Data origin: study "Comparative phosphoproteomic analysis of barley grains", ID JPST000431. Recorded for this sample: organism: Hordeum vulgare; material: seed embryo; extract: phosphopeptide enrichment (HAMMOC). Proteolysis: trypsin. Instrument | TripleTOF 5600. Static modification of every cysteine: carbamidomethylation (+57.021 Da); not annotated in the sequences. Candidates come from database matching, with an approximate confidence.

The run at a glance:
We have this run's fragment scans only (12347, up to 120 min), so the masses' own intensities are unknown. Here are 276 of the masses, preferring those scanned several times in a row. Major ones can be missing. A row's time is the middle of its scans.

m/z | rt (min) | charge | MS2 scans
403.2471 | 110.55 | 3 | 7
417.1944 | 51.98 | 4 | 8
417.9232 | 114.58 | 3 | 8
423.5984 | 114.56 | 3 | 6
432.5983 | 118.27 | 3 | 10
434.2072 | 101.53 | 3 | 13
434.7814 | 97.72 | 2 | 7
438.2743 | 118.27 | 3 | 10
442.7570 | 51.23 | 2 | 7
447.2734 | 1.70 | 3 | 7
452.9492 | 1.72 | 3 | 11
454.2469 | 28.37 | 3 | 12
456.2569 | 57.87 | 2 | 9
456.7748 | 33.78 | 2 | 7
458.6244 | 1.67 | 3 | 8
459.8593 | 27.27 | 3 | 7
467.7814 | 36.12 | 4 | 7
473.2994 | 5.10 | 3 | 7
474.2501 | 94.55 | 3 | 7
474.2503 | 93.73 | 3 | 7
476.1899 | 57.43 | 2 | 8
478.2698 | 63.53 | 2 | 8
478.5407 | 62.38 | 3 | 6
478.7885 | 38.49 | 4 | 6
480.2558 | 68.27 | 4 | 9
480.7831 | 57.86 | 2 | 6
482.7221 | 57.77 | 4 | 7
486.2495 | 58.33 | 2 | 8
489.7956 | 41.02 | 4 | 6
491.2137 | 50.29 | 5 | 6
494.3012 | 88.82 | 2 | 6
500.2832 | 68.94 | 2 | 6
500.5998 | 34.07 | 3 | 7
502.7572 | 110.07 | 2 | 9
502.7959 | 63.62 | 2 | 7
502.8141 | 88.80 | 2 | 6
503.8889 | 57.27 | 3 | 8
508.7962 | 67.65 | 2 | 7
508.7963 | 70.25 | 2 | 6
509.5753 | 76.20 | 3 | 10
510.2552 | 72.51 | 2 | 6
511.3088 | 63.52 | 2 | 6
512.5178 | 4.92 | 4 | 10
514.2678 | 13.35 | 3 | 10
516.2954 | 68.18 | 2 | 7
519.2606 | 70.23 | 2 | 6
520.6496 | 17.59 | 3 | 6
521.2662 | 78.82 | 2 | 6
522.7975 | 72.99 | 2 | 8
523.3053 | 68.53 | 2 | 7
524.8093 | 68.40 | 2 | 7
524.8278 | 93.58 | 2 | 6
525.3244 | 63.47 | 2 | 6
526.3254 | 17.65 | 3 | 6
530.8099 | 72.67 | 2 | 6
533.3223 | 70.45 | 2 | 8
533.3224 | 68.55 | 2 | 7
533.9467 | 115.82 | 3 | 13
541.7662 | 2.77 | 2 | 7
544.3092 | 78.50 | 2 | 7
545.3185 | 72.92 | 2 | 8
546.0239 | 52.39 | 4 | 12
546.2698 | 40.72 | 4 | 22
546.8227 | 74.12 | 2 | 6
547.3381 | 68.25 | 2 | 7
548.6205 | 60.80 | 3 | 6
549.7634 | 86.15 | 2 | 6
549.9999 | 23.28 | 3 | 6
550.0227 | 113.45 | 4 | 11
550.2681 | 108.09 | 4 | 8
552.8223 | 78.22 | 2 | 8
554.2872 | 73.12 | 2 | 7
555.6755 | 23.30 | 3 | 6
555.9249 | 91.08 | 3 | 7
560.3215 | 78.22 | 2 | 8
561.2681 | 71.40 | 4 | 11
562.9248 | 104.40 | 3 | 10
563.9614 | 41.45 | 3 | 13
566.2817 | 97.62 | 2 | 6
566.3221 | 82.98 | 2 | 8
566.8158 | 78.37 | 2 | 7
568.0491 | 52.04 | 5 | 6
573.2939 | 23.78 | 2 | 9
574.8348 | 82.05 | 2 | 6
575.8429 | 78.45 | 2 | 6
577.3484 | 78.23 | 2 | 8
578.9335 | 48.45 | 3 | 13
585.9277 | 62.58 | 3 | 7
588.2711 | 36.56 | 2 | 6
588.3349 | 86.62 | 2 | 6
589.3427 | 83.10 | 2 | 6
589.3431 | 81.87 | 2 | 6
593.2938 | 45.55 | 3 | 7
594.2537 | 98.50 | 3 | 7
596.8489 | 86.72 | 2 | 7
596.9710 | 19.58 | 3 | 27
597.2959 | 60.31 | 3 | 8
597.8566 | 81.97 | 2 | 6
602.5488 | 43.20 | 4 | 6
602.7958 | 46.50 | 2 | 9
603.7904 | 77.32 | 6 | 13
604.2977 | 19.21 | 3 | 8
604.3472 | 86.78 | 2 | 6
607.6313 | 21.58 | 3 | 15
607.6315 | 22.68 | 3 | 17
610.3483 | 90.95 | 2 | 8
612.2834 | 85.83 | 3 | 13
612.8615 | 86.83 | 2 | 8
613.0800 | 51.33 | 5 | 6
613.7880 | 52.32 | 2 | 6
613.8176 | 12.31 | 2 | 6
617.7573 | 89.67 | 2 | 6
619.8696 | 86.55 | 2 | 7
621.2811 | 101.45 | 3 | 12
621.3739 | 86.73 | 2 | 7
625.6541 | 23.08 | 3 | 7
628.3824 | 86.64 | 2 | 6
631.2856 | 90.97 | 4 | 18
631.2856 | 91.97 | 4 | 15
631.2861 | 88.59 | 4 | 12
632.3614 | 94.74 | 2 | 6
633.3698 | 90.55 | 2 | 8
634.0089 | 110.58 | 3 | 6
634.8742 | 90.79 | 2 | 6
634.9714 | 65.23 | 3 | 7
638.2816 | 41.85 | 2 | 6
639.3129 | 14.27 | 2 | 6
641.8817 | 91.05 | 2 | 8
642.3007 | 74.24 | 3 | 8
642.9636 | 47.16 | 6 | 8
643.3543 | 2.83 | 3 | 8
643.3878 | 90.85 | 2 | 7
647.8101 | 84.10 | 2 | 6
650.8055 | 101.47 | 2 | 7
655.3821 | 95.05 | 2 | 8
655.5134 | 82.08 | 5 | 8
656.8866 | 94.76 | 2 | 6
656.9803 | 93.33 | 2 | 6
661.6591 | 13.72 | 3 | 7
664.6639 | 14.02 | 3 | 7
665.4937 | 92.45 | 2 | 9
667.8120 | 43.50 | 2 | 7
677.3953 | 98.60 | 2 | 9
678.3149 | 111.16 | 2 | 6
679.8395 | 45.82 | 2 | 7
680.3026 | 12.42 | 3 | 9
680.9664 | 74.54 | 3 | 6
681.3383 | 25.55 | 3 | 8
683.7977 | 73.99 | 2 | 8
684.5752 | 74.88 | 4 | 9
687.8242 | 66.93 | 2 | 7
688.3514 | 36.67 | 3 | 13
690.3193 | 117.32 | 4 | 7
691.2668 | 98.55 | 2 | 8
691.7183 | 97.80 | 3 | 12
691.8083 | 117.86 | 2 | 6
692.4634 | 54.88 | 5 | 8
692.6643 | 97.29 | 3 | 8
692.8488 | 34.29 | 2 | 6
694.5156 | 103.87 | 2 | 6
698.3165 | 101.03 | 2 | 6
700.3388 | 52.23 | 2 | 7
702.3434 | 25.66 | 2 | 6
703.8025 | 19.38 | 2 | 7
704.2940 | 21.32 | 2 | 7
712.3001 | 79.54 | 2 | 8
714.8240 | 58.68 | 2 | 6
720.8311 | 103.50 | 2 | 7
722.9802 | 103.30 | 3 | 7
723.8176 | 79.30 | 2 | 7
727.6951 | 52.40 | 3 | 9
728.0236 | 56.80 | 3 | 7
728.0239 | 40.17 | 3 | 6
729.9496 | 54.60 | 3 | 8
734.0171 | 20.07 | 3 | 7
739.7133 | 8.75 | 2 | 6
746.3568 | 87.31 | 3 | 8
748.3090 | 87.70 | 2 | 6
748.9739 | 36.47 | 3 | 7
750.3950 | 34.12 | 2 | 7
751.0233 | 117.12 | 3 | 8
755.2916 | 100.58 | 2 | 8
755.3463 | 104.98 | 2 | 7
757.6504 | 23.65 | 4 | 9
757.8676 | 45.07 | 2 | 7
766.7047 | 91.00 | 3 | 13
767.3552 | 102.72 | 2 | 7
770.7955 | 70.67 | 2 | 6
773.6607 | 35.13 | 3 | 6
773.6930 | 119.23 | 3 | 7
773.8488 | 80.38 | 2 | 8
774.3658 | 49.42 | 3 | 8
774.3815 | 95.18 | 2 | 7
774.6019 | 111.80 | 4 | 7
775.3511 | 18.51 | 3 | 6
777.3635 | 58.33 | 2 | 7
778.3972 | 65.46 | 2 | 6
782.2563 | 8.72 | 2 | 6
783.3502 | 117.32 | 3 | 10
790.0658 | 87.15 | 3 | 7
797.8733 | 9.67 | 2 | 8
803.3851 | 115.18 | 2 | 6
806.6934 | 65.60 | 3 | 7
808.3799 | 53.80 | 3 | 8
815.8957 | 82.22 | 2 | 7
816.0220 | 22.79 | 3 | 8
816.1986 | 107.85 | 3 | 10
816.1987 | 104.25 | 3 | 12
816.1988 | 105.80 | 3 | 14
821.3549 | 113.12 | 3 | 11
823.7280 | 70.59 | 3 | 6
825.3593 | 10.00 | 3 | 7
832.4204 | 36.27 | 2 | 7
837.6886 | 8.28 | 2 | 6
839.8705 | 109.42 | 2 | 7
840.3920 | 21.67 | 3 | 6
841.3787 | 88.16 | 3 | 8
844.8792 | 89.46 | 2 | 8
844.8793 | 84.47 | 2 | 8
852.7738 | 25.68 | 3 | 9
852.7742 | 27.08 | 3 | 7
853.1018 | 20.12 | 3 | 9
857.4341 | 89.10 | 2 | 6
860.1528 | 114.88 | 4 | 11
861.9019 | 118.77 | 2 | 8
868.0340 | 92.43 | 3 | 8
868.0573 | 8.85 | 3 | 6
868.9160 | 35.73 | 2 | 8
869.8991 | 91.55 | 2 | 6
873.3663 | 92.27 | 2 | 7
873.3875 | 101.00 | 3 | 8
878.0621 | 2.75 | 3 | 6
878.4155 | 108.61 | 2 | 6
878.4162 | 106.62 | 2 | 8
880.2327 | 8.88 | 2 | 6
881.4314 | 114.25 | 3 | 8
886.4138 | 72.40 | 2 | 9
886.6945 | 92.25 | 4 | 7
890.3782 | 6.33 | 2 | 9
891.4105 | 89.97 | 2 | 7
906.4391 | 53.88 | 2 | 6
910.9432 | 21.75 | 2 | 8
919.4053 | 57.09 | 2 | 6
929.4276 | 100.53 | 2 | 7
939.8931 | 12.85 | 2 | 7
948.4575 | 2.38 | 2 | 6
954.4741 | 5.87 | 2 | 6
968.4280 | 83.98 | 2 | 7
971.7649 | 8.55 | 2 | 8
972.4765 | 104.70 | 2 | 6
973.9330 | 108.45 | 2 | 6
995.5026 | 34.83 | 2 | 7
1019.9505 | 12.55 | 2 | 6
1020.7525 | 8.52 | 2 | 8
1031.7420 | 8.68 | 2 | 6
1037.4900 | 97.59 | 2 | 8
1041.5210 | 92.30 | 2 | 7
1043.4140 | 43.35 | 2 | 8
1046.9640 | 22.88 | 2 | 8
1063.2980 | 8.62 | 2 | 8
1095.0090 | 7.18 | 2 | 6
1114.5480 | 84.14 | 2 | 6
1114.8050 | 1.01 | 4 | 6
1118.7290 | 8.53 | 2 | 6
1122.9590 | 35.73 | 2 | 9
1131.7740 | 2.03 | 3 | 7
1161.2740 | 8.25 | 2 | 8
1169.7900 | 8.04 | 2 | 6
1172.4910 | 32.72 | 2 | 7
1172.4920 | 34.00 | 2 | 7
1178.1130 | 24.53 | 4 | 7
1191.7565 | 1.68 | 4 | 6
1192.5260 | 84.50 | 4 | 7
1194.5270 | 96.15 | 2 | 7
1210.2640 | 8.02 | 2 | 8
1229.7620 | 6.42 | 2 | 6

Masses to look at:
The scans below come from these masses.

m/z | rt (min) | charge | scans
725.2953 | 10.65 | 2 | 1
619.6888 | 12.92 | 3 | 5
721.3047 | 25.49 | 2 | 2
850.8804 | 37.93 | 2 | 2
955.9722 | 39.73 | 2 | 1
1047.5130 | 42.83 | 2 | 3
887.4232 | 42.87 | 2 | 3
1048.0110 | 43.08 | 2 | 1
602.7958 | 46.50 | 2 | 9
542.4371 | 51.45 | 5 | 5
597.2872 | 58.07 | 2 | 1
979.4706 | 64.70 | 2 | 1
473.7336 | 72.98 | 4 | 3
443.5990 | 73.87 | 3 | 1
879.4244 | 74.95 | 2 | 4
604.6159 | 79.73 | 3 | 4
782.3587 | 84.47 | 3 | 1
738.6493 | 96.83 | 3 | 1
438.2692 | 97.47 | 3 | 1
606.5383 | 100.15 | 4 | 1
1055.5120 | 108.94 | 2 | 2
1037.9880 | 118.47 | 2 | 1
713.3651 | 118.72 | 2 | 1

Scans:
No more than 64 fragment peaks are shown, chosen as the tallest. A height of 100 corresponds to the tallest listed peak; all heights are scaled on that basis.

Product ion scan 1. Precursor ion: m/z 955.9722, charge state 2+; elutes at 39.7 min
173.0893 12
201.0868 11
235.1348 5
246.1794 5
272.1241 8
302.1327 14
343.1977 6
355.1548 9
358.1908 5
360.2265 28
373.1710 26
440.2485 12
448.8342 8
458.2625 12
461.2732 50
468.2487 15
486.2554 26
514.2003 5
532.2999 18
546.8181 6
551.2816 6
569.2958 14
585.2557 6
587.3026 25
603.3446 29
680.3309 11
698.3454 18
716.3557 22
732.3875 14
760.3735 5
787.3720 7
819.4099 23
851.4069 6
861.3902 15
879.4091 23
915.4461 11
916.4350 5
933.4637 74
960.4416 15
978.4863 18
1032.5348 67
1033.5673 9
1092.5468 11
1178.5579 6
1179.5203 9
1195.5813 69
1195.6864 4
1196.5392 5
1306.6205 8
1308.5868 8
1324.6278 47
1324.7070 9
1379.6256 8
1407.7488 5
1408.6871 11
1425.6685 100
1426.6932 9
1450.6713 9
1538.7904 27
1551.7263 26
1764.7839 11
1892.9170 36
Labelled peaks:
b2	173.09
internal AE	201.09
y2	246.18
internal AEA	272.12
b3	302.13
y3-NH3	343.20
b4-H2O	355.15
y3	360.23
b4	373.17
a5	458.26
y4	461.27
b5-H2O	468.25
b5	486.26
y5	532.30
b6-H2O	569.30
b6	587.30
y6	603.34
b7-H2O	698.35
b7	716.36
y7	732.39
y8	819.41
b8-H2O	861.39
b8	879.41
y9-H2O	915.45
y9-NH3	916.44
y9	933.46
b9	978.49
y10	1032.53
y11-NH3	1178.56
y11	1195.58
y12-H2O	1306.62
b12	1308.59
y12	1324.63
b13	1379.63
y13-NH3	1408.69
y13	1425.67
b14	1450.67
y14	1538.79
b15	1551.73
Sequence: TAEALTEYVNSEAATNVK - 99%

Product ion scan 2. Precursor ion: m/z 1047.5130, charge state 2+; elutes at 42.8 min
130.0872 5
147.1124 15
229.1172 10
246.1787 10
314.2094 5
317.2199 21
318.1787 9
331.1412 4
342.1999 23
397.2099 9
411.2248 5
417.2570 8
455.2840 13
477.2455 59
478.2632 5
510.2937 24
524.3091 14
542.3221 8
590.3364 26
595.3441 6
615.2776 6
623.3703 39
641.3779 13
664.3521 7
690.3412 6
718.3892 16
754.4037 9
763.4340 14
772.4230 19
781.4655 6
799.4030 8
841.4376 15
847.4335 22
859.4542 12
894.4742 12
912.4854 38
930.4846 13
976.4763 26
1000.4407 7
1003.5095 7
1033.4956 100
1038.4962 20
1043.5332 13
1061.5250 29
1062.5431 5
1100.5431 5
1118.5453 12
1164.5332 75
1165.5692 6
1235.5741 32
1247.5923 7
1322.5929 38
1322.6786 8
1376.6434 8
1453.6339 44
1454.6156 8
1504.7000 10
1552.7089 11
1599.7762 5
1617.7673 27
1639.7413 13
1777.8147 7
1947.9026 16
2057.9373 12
Labelled peaks:
y1-NH3	130.09
y1	147.11
b2	229.12
y2	246.18
a3	314.21
y3	317.22
internal CAV	331.14
b3	342.20
b4	455.28
y4	477.25
b5-H2O	524.31
b5	542.32
y5	590.34
b6-H2O	623.37
b6	641.38
y6	718.39
b7-H2O	754.40
b7	772.42
b8-H2O	841.44
y7	847.43
b8	859.45
b9-H2O	912.49
b9	930.48
y8	976.48
y9	1033.50
precursor-H2O²⁺	1038.50
b10-H2O	1043.53
b10	1061.53
b11-H2O	1100.54
b11	1118.55
y10	1164.53
y11	1235.57
b12	1247.59
y12	1322.59
b13	1376.64
y13	1453.63
b14	1504.70
y14	1552.71
b15-H2O	1599.78
b15	1617.77
y15	1639.74
b16	1777.81
b18	1947.90
Sequence: DLILSVMSAMGEEQICAVK - 99%

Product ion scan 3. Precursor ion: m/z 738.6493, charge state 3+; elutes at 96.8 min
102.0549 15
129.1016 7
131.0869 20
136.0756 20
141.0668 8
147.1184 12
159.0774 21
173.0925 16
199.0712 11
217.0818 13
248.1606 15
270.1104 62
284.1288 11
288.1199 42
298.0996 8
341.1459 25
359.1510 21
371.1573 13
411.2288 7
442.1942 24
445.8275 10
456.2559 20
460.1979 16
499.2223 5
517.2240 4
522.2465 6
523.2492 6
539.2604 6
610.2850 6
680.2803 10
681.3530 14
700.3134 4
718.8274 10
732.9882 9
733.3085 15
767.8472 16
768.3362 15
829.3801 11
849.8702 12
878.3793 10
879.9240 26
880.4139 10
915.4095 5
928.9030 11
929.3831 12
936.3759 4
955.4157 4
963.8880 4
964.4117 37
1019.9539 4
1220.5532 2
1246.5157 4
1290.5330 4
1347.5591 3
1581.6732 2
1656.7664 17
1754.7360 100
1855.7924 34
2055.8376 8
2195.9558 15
Labelled peaks:
immonium E	102.05
y1-H2O	129.10
immonium Y	136.08
b2-H2O	141.07
b2	159.08
internal AT	173.09
internal SE-H2O	199.07
internal SE	217.08
y2	248.16
b3-H2O	270.11
b3	288.12
b4-H2O	341.15
b4	359.15
y3	411.23
b5-H2O	442.19
b5	460.20
b6-H2O	499.22
b6	517.22
y4-NH3	522.25
b7	680.28
y6	681.35
precursor-NH3³⁺	732.99
y17-NH3²⁺	955.42
y15-H3PO4	1656.77
y15	1754.74
y16	1855.79
y18	2055.84
Sequence: ASEATGYTQDRAS[+79.9663]DAAQYTK - 60%; or ASEATGYT[+79.9663]QDRASDAAQYTK - 25%
These differ only in where the modification sits.

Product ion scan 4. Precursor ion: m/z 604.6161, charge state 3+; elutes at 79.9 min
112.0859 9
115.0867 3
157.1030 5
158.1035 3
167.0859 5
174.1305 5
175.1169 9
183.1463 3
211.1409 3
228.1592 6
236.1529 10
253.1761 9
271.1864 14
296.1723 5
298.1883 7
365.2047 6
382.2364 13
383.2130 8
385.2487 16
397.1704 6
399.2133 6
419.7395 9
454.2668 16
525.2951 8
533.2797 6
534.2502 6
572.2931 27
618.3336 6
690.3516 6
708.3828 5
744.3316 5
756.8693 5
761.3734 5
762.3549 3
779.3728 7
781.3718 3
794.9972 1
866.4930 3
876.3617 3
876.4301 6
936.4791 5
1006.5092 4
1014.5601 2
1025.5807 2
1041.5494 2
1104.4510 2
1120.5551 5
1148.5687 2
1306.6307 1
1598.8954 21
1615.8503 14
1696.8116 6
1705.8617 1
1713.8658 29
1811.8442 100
Labelled peaks: nothing assigned
Sequence: no peptide assigned

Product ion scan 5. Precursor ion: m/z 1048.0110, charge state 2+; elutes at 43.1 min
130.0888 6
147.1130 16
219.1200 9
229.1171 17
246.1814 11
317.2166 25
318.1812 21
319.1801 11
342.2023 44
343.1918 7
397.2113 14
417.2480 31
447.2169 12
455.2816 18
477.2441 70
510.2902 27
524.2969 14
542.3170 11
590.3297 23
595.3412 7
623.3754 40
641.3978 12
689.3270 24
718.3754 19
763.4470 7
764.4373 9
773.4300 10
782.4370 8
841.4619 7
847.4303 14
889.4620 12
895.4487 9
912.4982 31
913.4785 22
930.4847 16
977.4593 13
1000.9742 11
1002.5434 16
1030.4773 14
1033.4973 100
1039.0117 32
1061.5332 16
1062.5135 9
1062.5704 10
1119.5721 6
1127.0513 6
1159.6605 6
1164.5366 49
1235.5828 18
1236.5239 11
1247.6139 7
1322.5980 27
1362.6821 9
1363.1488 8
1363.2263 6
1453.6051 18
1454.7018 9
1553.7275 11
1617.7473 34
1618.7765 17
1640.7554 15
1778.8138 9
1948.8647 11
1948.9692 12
Labelled peaks:
y1-NH3	130.09
y1	147.11
b2	229.12
y2	246.18
y3	317.22
b3	342.20
b4	455.28
y4	477.24
b5	542.32
y5	590.33
b6-H2O	623.38
b6	641.40
b8-H2O	841.46
y7	847.43
b9-H2O	912.50
b9	930.48
y9	1033.50
precursor-NH3²⁺	1039.01
b10	1061.53
y10	1164.54
y11	1235.58
b12	1247.61
y12	1322.60
Sequence: DLILSVMSAMGEEQICAVK via the M+1 peak - 80%

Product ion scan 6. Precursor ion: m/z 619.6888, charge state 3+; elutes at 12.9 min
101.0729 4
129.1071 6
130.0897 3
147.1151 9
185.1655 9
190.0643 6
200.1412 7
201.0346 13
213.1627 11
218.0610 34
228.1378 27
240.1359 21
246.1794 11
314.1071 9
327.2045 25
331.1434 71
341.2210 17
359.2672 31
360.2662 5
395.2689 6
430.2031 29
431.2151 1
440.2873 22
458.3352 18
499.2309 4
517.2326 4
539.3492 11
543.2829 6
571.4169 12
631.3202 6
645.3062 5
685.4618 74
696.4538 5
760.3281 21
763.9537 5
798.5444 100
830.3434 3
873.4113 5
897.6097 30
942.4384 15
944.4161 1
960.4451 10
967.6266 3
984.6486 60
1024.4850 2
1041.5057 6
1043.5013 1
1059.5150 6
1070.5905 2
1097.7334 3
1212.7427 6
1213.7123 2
Labelled peaks:
y1	147.12
a2	190.06
b2	218.06
y2	246.18
internal VIN	327.20
b3	331.14
internal INL	341.22
y3	359.27
internal VINL	440.29
y4	458.34
b5-H2O	499.23
y5	571.42
b6	645.31
y6	685.46
b7	760.33
y14²⁺	763.95
y7	798.54
b8	873.41
y8	897.61
b9-H2O	942.44
b9	960.45
y9-NH3	967.63
y9	984.65
b10-H2O	1041.51
b10	1059.52
y10	1097.73
y11	1212.74
Sequence: GCIVSQDLSVINLVIVK - 99%

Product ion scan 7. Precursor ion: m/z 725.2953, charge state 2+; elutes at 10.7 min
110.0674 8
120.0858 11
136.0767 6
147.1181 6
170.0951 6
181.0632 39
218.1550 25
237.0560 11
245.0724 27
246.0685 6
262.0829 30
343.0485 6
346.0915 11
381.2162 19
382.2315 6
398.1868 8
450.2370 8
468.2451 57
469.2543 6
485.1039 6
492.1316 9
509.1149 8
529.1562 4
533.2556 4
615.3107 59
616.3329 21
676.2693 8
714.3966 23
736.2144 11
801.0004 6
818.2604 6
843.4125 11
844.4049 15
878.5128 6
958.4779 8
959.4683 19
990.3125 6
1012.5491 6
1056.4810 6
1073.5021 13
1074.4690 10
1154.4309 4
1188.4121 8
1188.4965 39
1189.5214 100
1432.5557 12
Labelled peaks:
immonium Y	136.08
b2	262.08
y3	381.22
y4-H2O	450.24
y4	468.25
b4	492.13
y5	615.31
b6	736.21
b7-NH3	818.26
y7	843.41
y10	1188.50
Sequence: NM[+15.9949]DDDEVFSYAK - 99%

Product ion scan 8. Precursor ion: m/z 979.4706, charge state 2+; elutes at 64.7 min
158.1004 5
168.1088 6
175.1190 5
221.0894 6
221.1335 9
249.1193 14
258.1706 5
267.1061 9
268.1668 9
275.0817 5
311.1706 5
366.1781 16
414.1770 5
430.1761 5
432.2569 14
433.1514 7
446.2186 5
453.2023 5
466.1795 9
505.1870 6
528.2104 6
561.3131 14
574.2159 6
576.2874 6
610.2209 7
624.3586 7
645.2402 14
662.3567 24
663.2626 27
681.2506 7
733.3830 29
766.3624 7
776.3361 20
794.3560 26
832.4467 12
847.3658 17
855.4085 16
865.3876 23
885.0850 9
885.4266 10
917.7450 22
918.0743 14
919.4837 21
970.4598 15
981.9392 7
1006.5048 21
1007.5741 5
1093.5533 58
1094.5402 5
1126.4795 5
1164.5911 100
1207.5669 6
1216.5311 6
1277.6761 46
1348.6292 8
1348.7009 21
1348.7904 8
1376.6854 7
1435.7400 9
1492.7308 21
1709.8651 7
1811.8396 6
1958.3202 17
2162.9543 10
Labelled peaks:
b2	249.12
internal GCG	275.08
y3	432.26
b4	466.18
b5-H2O	505.19
y4	561.31
b6	610.22
y5	662.36
b7-H2O	663.26
y6	733.38
b8-H2O	776.34
b8	794.36
y7	832.45
b9-H2O	847.37
y17²⁺	855.41
b9	865.39
y8	919.48
precursor-H2O²⁺	970.46
y9	1006.50
y10	1093.55
b12	1126.48
y11	1164.59
y12	1277.68
y13	1348.70
y14	1435.74
b18	1811.84
Sequence: TFGCGSAIASSSVATEWVK - 95%

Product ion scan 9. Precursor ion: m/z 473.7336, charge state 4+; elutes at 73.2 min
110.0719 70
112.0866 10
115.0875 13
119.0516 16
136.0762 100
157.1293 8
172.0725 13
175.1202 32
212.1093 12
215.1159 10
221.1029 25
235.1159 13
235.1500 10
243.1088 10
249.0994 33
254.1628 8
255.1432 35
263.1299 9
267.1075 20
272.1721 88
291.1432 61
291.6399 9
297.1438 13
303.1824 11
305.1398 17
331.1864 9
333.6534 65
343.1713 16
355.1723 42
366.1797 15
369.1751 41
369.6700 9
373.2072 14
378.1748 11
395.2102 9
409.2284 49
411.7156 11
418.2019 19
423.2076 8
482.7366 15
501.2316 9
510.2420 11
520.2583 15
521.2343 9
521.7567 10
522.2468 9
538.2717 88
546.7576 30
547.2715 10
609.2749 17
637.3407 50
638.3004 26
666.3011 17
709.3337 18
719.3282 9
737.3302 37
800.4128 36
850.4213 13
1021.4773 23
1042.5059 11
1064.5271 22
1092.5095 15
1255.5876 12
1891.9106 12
Labelled peaks:
immonium H	110.07
immonium R-NH3	112.09
immonium Y	136.08
internal GGG	172.07
y1	175.12
internal GGGA	243.11
internal EH-H2O	249.10
y2-H2O	254.16
y2-NH3	255.14
internal EH	267.11
y2	272.17
b5²⁺	305.14
b6²⁺	333.65
b3	343.17
internal VEH	366.18
b7²⁺	369.18
y3	409.23
internal REH	423.21
b10²⁺	482.74
y4-H2O	520.26
y10²⁺	521.76
y4	538.27
b12²⁺	546.76
b5	609.27
y5	637.34
a6	638.30
b6	666.30
a7	709.33
b7-H2O	719.33
b7	737.33
y6	800.41
b8	850.42
b11	1021.48
y10	1042.51
a12	1064.53
b12	1092.51
b13	1255.59
precursor	1891.91
Sequence: ADREHGALGGGAYVEHPR - 99%

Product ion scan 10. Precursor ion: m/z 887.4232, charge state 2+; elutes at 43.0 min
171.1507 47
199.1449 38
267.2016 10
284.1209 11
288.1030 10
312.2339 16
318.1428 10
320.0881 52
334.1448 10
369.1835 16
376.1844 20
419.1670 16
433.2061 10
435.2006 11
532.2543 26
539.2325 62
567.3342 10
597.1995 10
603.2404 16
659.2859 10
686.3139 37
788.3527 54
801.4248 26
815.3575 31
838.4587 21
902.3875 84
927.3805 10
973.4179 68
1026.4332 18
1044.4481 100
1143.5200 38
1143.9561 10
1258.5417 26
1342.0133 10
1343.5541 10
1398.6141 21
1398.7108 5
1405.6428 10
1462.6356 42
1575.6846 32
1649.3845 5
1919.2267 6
Labelled peaks:
a2	171.15
b2	199.14
b3	312.23
internal GM[+15.9949]D	320.09
y3	376.18
y5	686.31
y14²⁺	788.35
b8	801.42
y6	815.36
y7	902.39
y8	973.42
y9-H2O	1026.43
y9	1044.45
y10	1143.52
y11	1258.54
y13-CH4SO	1398.61
y13	1462.64
y14	1575.68
Sequence: VVIGM[+15.9949]DVAASEFYNDK - 99%

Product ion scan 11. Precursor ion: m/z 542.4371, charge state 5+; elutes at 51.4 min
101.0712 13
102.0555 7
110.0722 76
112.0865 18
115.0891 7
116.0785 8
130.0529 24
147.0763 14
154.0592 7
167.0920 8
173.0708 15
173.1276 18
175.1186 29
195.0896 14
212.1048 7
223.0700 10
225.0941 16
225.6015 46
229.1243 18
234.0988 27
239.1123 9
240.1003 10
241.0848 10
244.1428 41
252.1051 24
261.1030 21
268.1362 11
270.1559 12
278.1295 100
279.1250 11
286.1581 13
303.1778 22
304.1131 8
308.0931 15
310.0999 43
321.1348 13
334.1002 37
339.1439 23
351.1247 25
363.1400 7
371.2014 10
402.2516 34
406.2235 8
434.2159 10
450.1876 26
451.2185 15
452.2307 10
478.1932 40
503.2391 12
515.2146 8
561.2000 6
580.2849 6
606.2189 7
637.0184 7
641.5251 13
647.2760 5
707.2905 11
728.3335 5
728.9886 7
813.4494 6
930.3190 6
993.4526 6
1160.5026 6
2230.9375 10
Labelled peaks: nothing assigned
Sequence: unknown

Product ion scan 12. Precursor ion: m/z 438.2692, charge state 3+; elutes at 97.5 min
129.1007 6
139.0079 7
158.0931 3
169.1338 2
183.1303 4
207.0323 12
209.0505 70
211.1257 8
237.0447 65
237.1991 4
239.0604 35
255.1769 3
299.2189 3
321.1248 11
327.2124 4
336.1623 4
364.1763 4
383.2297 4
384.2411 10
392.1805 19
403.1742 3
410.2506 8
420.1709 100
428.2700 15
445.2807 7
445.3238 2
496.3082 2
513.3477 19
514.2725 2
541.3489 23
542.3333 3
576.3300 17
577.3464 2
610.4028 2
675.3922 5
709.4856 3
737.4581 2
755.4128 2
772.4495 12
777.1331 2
Labelled peaks:
y1-NH3	158.09
a3	299.22
b3	327.21
b4-H2O	410.25
b4	428.27
y4	445.28
a5	513.35
b5	541.35
y5	576.33
y6	675.39
b7	737.46
y7-NH3	755.41
y7	772.45
Sequence: RAVTIPVMAKAR - 99%

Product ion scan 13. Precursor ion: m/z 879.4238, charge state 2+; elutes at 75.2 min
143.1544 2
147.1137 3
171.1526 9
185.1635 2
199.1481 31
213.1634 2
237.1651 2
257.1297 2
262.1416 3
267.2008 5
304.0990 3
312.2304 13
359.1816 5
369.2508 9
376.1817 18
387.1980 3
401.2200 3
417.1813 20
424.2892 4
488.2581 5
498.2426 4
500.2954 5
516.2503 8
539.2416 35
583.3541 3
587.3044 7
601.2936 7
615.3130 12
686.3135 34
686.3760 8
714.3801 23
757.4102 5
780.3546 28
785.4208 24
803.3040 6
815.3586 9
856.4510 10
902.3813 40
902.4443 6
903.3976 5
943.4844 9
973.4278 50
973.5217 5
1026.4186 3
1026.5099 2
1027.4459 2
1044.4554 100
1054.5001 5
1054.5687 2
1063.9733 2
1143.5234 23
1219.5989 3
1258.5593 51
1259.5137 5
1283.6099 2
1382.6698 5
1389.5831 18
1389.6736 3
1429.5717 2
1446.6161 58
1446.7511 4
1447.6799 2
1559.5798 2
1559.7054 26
Relative to scan 10, this peptide measures about 16.00 Da lighter. Recurring here: that scan's y3, y5, y6, y7, y8, y9, y10 and y11. Shifted by that mass, divided by the ion's charge: scan 10's b8 to 785.42, y13 to 1446.62, y14 to 1559.71, y14²⁺ to 780.35.
Labelled peaks:
y1	147.11
a2	171.15
y2	262.14
b3	312.23
b4	369.25
y3	376.18
internal VIGM	401.22
internal IGMD	417.18
b5	500.30
y4	539.24
b6	615.31
y5	686.31
b7	714.38
y14²⁺	780.35
b8	785.42
y6	815.36
b9	856.45
y7	902.38
b10	943.48
y8	973.43
y9-NH3	1027.45
y9	1044.46
y10	1143.52
b12	1219.60
y11	1258.56
b13	1382.67
y12	1389.58
y13-NH3	1429.57
y13	1446.62
y14	1559.71
Sequence: VVIGMDVAASEFYNDK - 99%

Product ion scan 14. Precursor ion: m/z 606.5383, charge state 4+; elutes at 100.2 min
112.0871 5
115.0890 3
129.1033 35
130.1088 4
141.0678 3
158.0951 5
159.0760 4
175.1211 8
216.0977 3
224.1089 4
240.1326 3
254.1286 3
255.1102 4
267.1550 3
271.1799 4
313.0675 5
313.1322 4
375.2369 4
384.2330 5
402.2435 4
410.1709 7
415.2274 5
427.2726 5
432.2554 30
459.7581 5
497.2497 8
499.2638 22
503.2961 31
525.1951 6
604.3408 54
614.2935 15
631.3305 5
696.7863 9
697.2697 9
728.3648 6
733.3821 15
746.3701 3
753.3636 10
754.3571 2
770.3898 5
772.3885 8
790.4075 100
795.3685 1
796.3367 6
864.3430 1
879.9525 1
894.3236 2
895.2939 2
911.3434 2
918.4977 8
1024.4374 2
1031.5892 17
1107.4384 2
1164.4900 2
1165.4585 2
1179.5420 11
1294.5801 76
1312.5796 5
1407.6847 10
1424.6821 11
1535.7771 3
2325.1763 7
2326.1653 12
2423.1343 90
Labelled peaks:
immonium R-NH3	112.09
y1-NH3	158.10
y1	175.12
internal AGS	216.10
y2-NH3	271.18
y3	375.24
b4	384.23
y4-NH3	415.23
y4	432.26
y9²⁺	459.76
b10-H3PO4²⁺	497.25
b5	499.26
y5	503.30
y6	604.34
b6	614.29
y12²⁺	631.33
b13²⁺	696.79
y7	733.38
b7-NH3	753.36
b7	770.39
y8-H2O	772.39
y8	790.41
y9	918.50
y10	1031.59
b12-H3PO4	1179.54
b13-H3PO4	1294.58
b14-H3PO4	1407.68
b15-H3PO4	1535.78
precursor	2423.13
Sequence: LGGRDDRPGS[+79.9663]ADDLKGETAGSLR - 99%

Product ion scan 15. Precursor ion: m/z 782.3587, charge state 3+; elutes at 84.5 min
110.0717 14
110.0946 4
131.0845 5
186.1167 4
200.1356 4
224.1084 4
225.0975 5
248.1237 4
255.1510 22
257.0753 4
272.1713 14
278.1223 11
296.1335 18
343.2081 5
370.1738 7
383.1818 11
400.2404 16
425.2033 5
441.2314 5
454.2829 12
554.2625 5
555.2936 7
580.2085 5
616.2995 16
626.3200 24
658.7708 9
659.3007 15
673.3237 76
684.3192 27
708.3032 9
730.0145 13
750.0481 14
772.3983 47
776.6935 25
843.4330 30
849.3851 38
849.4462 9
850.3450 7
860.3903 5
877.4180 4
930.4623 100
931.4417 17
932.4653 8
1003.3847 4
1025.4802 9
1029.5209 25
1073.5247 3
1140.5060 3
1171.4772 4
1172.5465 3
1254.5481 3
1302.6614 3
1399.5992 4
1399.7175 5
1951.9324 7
Labelled peaks:
immonium H	110.07
internal HS	225.10
y2	272.17
b3-H2O	278.12
b3	296.13
y3	343.21
internal PGSQ	370.17
b9-H3PO4²⁺	425.20
y6	616.30
b13²⁺	658.77
y7	673.32
b14²⁺	708.30
y8	772.40
precursor-NH3³⁺	776.69
y9	843.43
b9-H3PO4	849.39
y18²⁺	860.39
y10	930.46
y21²⁺	1025.48
y11	1029.52
y21-H3PO4	1951.93
Sequence: SAHSSRPGS[+79.9663]PGSQVSAVGSEGAPR - 85%

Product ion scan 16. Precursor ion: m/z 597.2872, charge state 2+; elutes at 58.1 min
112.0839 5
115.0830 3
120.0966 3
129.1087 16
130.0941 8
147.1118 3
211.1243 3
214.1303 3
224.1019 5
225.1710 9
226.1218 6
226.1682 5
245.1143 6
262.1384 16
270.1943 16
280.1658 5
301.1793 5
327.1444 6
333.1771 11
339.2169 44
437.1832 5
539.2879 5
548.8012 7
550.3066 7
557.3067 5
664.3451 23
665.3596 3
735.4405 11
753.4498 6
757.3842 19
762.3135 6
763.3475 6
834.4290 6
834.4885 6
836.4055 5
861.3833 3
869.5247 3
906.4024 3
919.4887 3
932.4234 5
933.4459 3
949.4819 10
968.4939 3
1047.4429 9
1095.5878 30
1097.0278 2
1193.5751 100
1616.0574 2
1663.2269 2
Labelled peaks:
y1	147.11
y2-NH3	245.11
y2	262.14
b2	270.19
y3	333.18
b3-H3PO4	339.22
b3	437.18
b6-H3PO4	550.31
b7-H3PO4	664.35
y8	757.38
b7	762.31
b8	861.38
b9	932.42
b10-H3PO4	949.48
b10	1047.44
Sequence: RLS[+79.9663]PGGNVADK - 99%

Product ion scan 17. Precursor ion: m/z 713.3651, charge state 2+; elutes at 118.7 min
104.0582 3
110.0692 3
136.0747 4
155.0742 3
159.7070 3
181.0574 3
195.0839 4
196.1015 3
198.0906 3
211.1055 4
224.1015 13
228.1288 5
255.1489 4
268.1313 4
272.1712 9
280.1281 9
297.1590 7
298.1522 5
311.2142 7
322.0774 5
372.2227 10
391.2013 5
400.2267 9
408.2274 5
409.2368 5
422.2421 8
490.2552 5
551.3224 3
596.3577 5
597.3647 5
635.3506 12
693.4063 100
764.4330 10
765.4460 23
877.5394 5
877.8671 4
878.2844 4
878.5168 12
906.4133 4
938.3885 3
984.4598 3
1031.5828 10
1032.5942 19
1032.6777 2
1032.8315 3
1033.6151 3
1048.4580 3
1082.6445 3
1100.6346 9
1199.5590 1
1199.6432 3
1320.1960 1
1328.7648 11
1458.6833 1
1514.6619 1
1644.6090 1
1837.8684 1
Labelled peaks:
b2-NH3	211.11
y2-NH3	255.15
y2	272.17
b3-H3PO4	297.16
internal S[+79.9663]PG	322.08
y3	400.23
internal PPVQ	422.24
y5	596.36
b7-H3PO4	635.35
y6	693.41
y7	764.43
y8	877.54
y10	1031.58
y11-H3PO4	1100.63
Sequence: VQS[+79.9663]PGLAPPVQPR - 99%

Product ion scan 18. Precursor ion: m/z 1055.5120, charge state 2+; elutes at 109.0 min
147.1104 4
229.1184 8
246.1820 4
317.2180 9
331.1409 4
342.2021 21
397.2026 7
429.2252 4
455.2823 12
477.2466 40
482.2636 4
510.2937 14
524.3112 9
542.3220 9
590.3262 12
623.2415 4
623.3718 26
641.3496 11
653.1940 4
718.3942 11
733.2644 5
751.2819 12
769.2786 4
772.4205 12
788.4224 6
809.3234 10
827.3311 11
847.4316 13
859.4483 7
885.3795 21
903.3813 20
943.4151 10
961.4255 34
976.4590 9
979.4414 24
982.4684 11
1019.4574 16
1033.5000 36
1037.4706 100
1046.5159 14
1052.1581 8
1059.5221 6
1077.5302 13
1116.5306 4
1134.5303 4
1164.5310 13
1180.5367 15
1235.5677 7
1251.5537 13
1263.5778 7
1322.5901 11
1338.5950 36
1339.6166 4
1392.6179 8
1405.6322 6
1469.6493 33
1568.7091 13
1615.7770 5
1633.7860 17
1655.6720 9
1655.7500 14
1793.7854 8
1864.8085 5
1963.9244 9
Compared with scan 2, this peptide measures about 16.00 Da heavier. Shared peaks include that scan's y2, y3, y4, y5, y6, y7, y8 and y9. Moved by the same mass: that scan's b10 to 1077.53, b12 to 1263.58, b13 to 1392.62, b15 to 1633.79, b16 to 1793.79.
Labelled peaks:
y1	147.11
b2	229.12
y2	246.18
y3	317.22
internal CAV	331.14
b3	342.20
b4	455.28
y4	477.25
b5-H2O	524.31
b5	542.32
y5	590.33
b6-H2O	623.37
y6	718.39
b7	772.42
y7	847.43
b8	859.45
y8	976.46
y9	1033.50
precursor-H2O²⁺	1046.52
b10-H2O	1059.52
b10	1077.53
b11-H2O	1116.53
y10	1180.54
y11	1251.55
b12	1263.58
y12	1338.60
b13	1392.62
y13	1469.65
y14	1568.71
b15-H2O	1615.78
b15	1633.79
y15	1655.75
b16	1793.79
b18	1963.92
Sequence: DLILSVMSAM[+15.9949]GEEQICAVK - 75%; or DLILSVM[+15.9949]SAMGEEQICAVK - 25%
These differ only in where the modification sits.

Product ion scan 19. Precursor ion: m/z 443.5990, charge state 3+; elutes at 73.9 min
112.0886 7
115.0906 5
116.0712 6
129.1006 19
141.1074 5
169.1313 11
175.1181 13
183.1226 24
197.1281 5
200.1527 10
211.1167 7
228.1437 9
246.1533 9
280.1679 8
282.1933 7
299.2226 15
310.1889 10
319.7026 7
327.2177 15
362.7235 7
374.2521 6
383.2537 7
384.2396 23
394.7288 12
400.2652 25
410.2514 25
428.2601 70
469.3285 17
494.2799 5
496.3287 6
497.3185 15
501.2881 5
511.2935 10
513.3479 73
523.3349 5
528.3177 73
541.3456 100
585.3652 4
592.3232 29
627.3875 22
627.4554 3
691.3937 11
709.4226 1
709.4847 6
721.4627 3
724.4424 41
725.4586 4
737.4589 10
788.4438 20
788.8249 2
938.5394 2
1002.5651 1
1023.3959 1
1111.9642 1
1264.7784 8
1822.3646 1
Against scan 12, the neutral mass is about 15.99 Da heavier. Shared peaks include scan 12's b3, b4, b5 and b7. Moved by the same mass: scan 12's y5 to 592.32, y6 to 691.39, y7 to 788.44.
Labelled peaks:
y1	175.12
internal PV	197.13
a2	200.15
b2-NH3	211.12
b2	228.14
y2	246.15
a3	299.22
b3-NH3	310.19
b6²⁺	319.70
b3	327.22
y7-CH4SO²⁺	362.72
y3	374.25
y7²⁺	394.73
a4	400.27
b4-H2O	410.25
b4	428.26
a5	513.35
b5-H2O	523.33
b5	541.35
y5	592.32
y6	691.39
y7-CH4SO	724.44
b7	737.46
y7	788.44
y9	1002.57
Sequence: RAVTIPVM[+15.9949]AKAR - 99%

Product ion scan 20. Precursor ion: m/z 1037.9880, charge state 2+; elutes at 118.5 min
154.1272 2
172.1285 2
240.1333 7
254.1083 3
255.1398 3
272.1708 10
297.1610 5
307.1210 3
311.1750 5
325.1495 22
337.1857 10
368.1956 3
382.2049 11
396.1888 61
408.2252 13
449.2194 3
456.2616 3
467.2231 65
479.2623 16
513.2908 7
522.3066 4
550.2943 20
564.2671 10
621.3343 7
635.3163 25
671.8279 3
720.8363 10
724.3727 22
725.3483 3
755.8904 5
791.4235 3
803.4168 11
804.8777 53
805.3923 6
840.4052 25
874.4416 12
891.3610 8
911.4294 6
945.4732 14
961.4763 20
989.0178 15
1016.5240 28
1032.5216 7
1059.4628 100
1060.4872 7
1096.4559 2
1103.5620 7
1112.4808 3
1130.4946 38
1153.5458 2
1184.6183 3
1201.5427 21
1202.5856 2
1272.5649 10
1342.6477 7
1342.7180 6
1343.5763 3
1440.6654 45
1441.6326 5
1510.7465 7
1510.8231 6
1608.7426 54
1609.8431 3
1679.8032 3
Labelled peaks:
internal AAP	240.13
y2	272.17
b4	325.15
internal APAP	337.19
a5	368.20
b5	396.19
internal PAPAA	408.23
b6-H2O	449.22
y4	456.26
b6	467.22
internal PAPAAA	479.26
b7	564.27
b8	635.32
y16²⁺	720.84
y8	724.37
y18-H3PO4²⁺	755.89
y19-H3PO4²⁺	791.42
b10	803.42
y18²⁺	804.88
y19²⁺	840.41
b11	874.44
y9	891.36
y21²⁺	911.43
b12	945.47
y11-H3PO4	961.48
precursor-H3PO4²⁺	989.02
b13	1016.52
y12-H3PO4	1032.52
y11	1059.46
y13-H3PO4	1103.56
y12-H2O	1112.48
y12	1130.49
b15	1184.62
y13	1201.54
y14	1272.56
y16	1440.67
y18-H3PO4	1510.75
y18	1608.74
y19	1679.80
Sequence: [-17.0265]-QAAAAAPAPAAAAPAS[+79.9663]PGGGPSPR - 99%

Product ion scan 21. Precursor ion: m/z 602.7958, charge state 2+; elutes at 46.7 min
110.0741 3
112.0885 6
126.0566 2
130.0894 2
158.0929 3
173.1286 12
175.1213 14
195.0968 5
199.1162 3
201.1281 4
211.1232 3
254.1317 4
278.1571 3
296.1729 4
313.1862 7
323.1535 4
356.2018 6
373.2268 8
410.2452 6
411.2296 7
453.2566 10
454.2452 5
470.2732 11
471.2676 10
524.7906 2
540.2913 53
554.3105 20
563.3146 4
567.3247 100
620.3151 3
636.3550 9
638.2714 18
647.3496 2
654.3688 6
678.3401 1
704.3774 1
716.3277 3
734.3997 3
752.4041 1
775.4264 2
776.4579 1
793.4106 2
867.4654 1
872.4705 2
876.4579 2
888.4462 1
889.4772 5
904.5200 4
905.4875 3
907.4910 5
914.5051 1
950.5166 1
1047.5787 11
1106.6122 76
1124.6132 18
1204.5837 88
Labelled peaks:
immonium R-NH3	112.09
y1-NH3	158.09
a2	173.13
y1	175.12
b2	201.13
y3-NH3	356.20
y3	373.23
b4-H2O	453.26
b4-NH3	454.25
y4	470.27
b4	471.27
b5-H3PO4	540.29
y5	567.32
y6-H3PO4	636.36
b5	638.27
y6-H2O	716.33
b7-H3PO4	734.40
precursor	1204.58
Sequence: SINRS[+79.9663]PPPTR - 98%

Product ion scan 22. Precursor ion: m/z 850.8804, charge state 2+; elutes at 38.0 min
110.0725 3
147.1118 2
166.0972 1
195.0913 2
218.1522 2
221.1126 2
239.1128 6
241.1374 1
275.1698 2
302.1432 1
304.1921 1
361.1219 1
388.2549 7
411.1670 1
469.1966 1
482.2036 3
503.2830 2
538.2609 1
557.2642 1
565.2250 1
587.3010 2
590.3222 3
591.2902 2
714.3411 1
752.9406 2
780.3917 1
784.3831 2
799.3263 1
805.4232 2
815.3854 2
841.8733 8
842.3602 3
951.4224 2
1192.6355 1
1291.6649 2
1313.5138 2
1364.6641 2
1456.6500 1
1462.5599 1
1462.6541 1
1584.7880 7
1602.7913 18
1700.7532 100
Labelled peaks:
immonium H	110.07
y1	147.11
y2	218.15
b2	239.11
y3	275.17
y4	388.25
b4	411.17
b5	482.20
y5	503.28
y6	590.32
b8-H3PO4	799.33
precursor-H2O²⁺	841.87
precursor-NH3²⁺	842.36
y12-H3PO4	1192.64
b12	1313.51
y14-H3PO4	1364.66
b15-H3PO4	1456.65
y14	1462.65
precursor	1700.75
Sequence: HTGDATS[+79.9663]FTISDLGAK - 40%; or HTGDATSFT[+79.9663]ISDLGAK - 30%; or HTGDAT[+79.9663]SFTISDLGAK - 25%
These differ only in where the modification sits.

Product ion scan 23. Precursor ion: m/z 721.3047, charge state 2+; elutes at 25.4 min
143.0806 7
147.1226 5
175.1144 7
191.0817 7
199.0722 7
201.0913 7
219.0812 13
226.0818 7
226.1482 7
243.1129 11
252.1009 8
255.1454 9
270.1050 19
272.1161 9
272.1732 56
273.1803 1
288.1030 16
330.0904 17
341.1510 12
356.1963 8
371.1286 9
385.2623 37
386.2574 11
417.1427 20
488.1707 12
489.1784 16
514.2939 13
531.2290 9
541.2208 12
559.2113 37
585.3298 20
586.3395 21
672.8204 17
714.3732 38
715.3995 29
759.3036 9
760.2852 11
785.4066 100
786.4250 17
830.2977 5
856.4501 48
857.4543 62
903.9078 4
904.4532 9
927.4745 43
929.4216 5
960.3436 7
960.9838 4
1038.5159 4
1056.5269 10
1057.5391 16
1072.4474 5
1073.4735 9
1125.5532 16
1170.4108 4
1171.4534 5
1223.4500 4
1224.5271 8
Labelled peaks:
internal AA	143.08
a2	191.08
b2	219.08
y2-NH3	255.15
y2	272.17
b3-H3PO4	288.10
y3	385.26
b4-H3PO4	417.14
b5-H3PO4	488.17
y4	514.29
b6-H3PO4	559.21
y5	585.33
y6	714.37
b8-H3PO4	759.30
y7	785.41
y8	856.45
y9	927.47
y10-H2O	1038.52
y10	1056.53
b11-H3PO4	1072.45
y11-H3PO4	1125.55
b11	1170.41
Sequence: SMS[+79.9663]EAAAEAELPR - 95%

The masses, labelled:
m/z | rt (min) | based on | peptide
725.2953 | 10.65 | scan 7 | NM[+15.9949]DDDEVFSYAK
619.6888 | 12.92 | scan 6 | GCIVSQDLSVINLVIVK
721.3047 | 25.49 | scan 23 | SMS[+79.9663]EAAAEAELPR
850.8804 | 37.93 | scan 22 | HTGDATS[+79.9663]FTISDLGAK (site uncertain)
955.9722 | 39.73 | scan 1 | TAEALTEYVNSEAATNVK
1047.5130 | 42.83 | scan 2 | DLILSVMSAMGEEQICAVK
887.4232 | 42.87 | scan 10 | VVIGM[+15.9949]DVAASEFYNDK
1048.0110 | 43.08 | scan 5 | DLILSVMSAMGEEQICAVK via the M+1 peak (uncertain)
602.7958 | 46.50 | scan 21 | SINRS[+79.9663]PPPTR
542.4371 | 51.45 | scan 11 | unknown
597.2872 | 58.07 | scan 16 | RLS[+79.9663]PGGNVADK
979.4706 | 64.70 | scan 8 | TFGCGSAIASSSVATEWVK
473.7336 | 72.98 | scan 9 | ADREHGALGGGAYVEHPR
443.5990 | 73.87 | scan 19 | RAVTIPVM[+15.9949]AKAR
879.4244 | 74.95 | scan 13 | VVIGMDVAASEFYNDK
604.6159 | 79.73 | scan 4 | unknown
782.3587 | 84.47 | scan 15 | SAHSSRPGS[+79.9663]PGSQVSAVGSEGAPR
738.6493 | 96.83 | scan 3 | ASEATGYTQDRAS[+79.9663]DAAQYTK (site uncertain)
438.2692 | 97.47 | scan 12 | RAVTIPVMAKAR
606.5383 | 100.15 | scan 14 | LGGRDDRPGS[+79.9663]ADDLKGETAGSLR
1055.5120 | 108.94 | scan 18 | DLILSVMSAM[+15.9949]GEEQICAVK (site uncertain)
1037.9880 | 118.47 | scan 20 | [-17.0265]-QAAAAAPAPAAAAPAS[+79.9663]PGGGPSPR
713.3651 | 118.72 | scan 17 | VQS[+79.9663]PGLAPPVQPR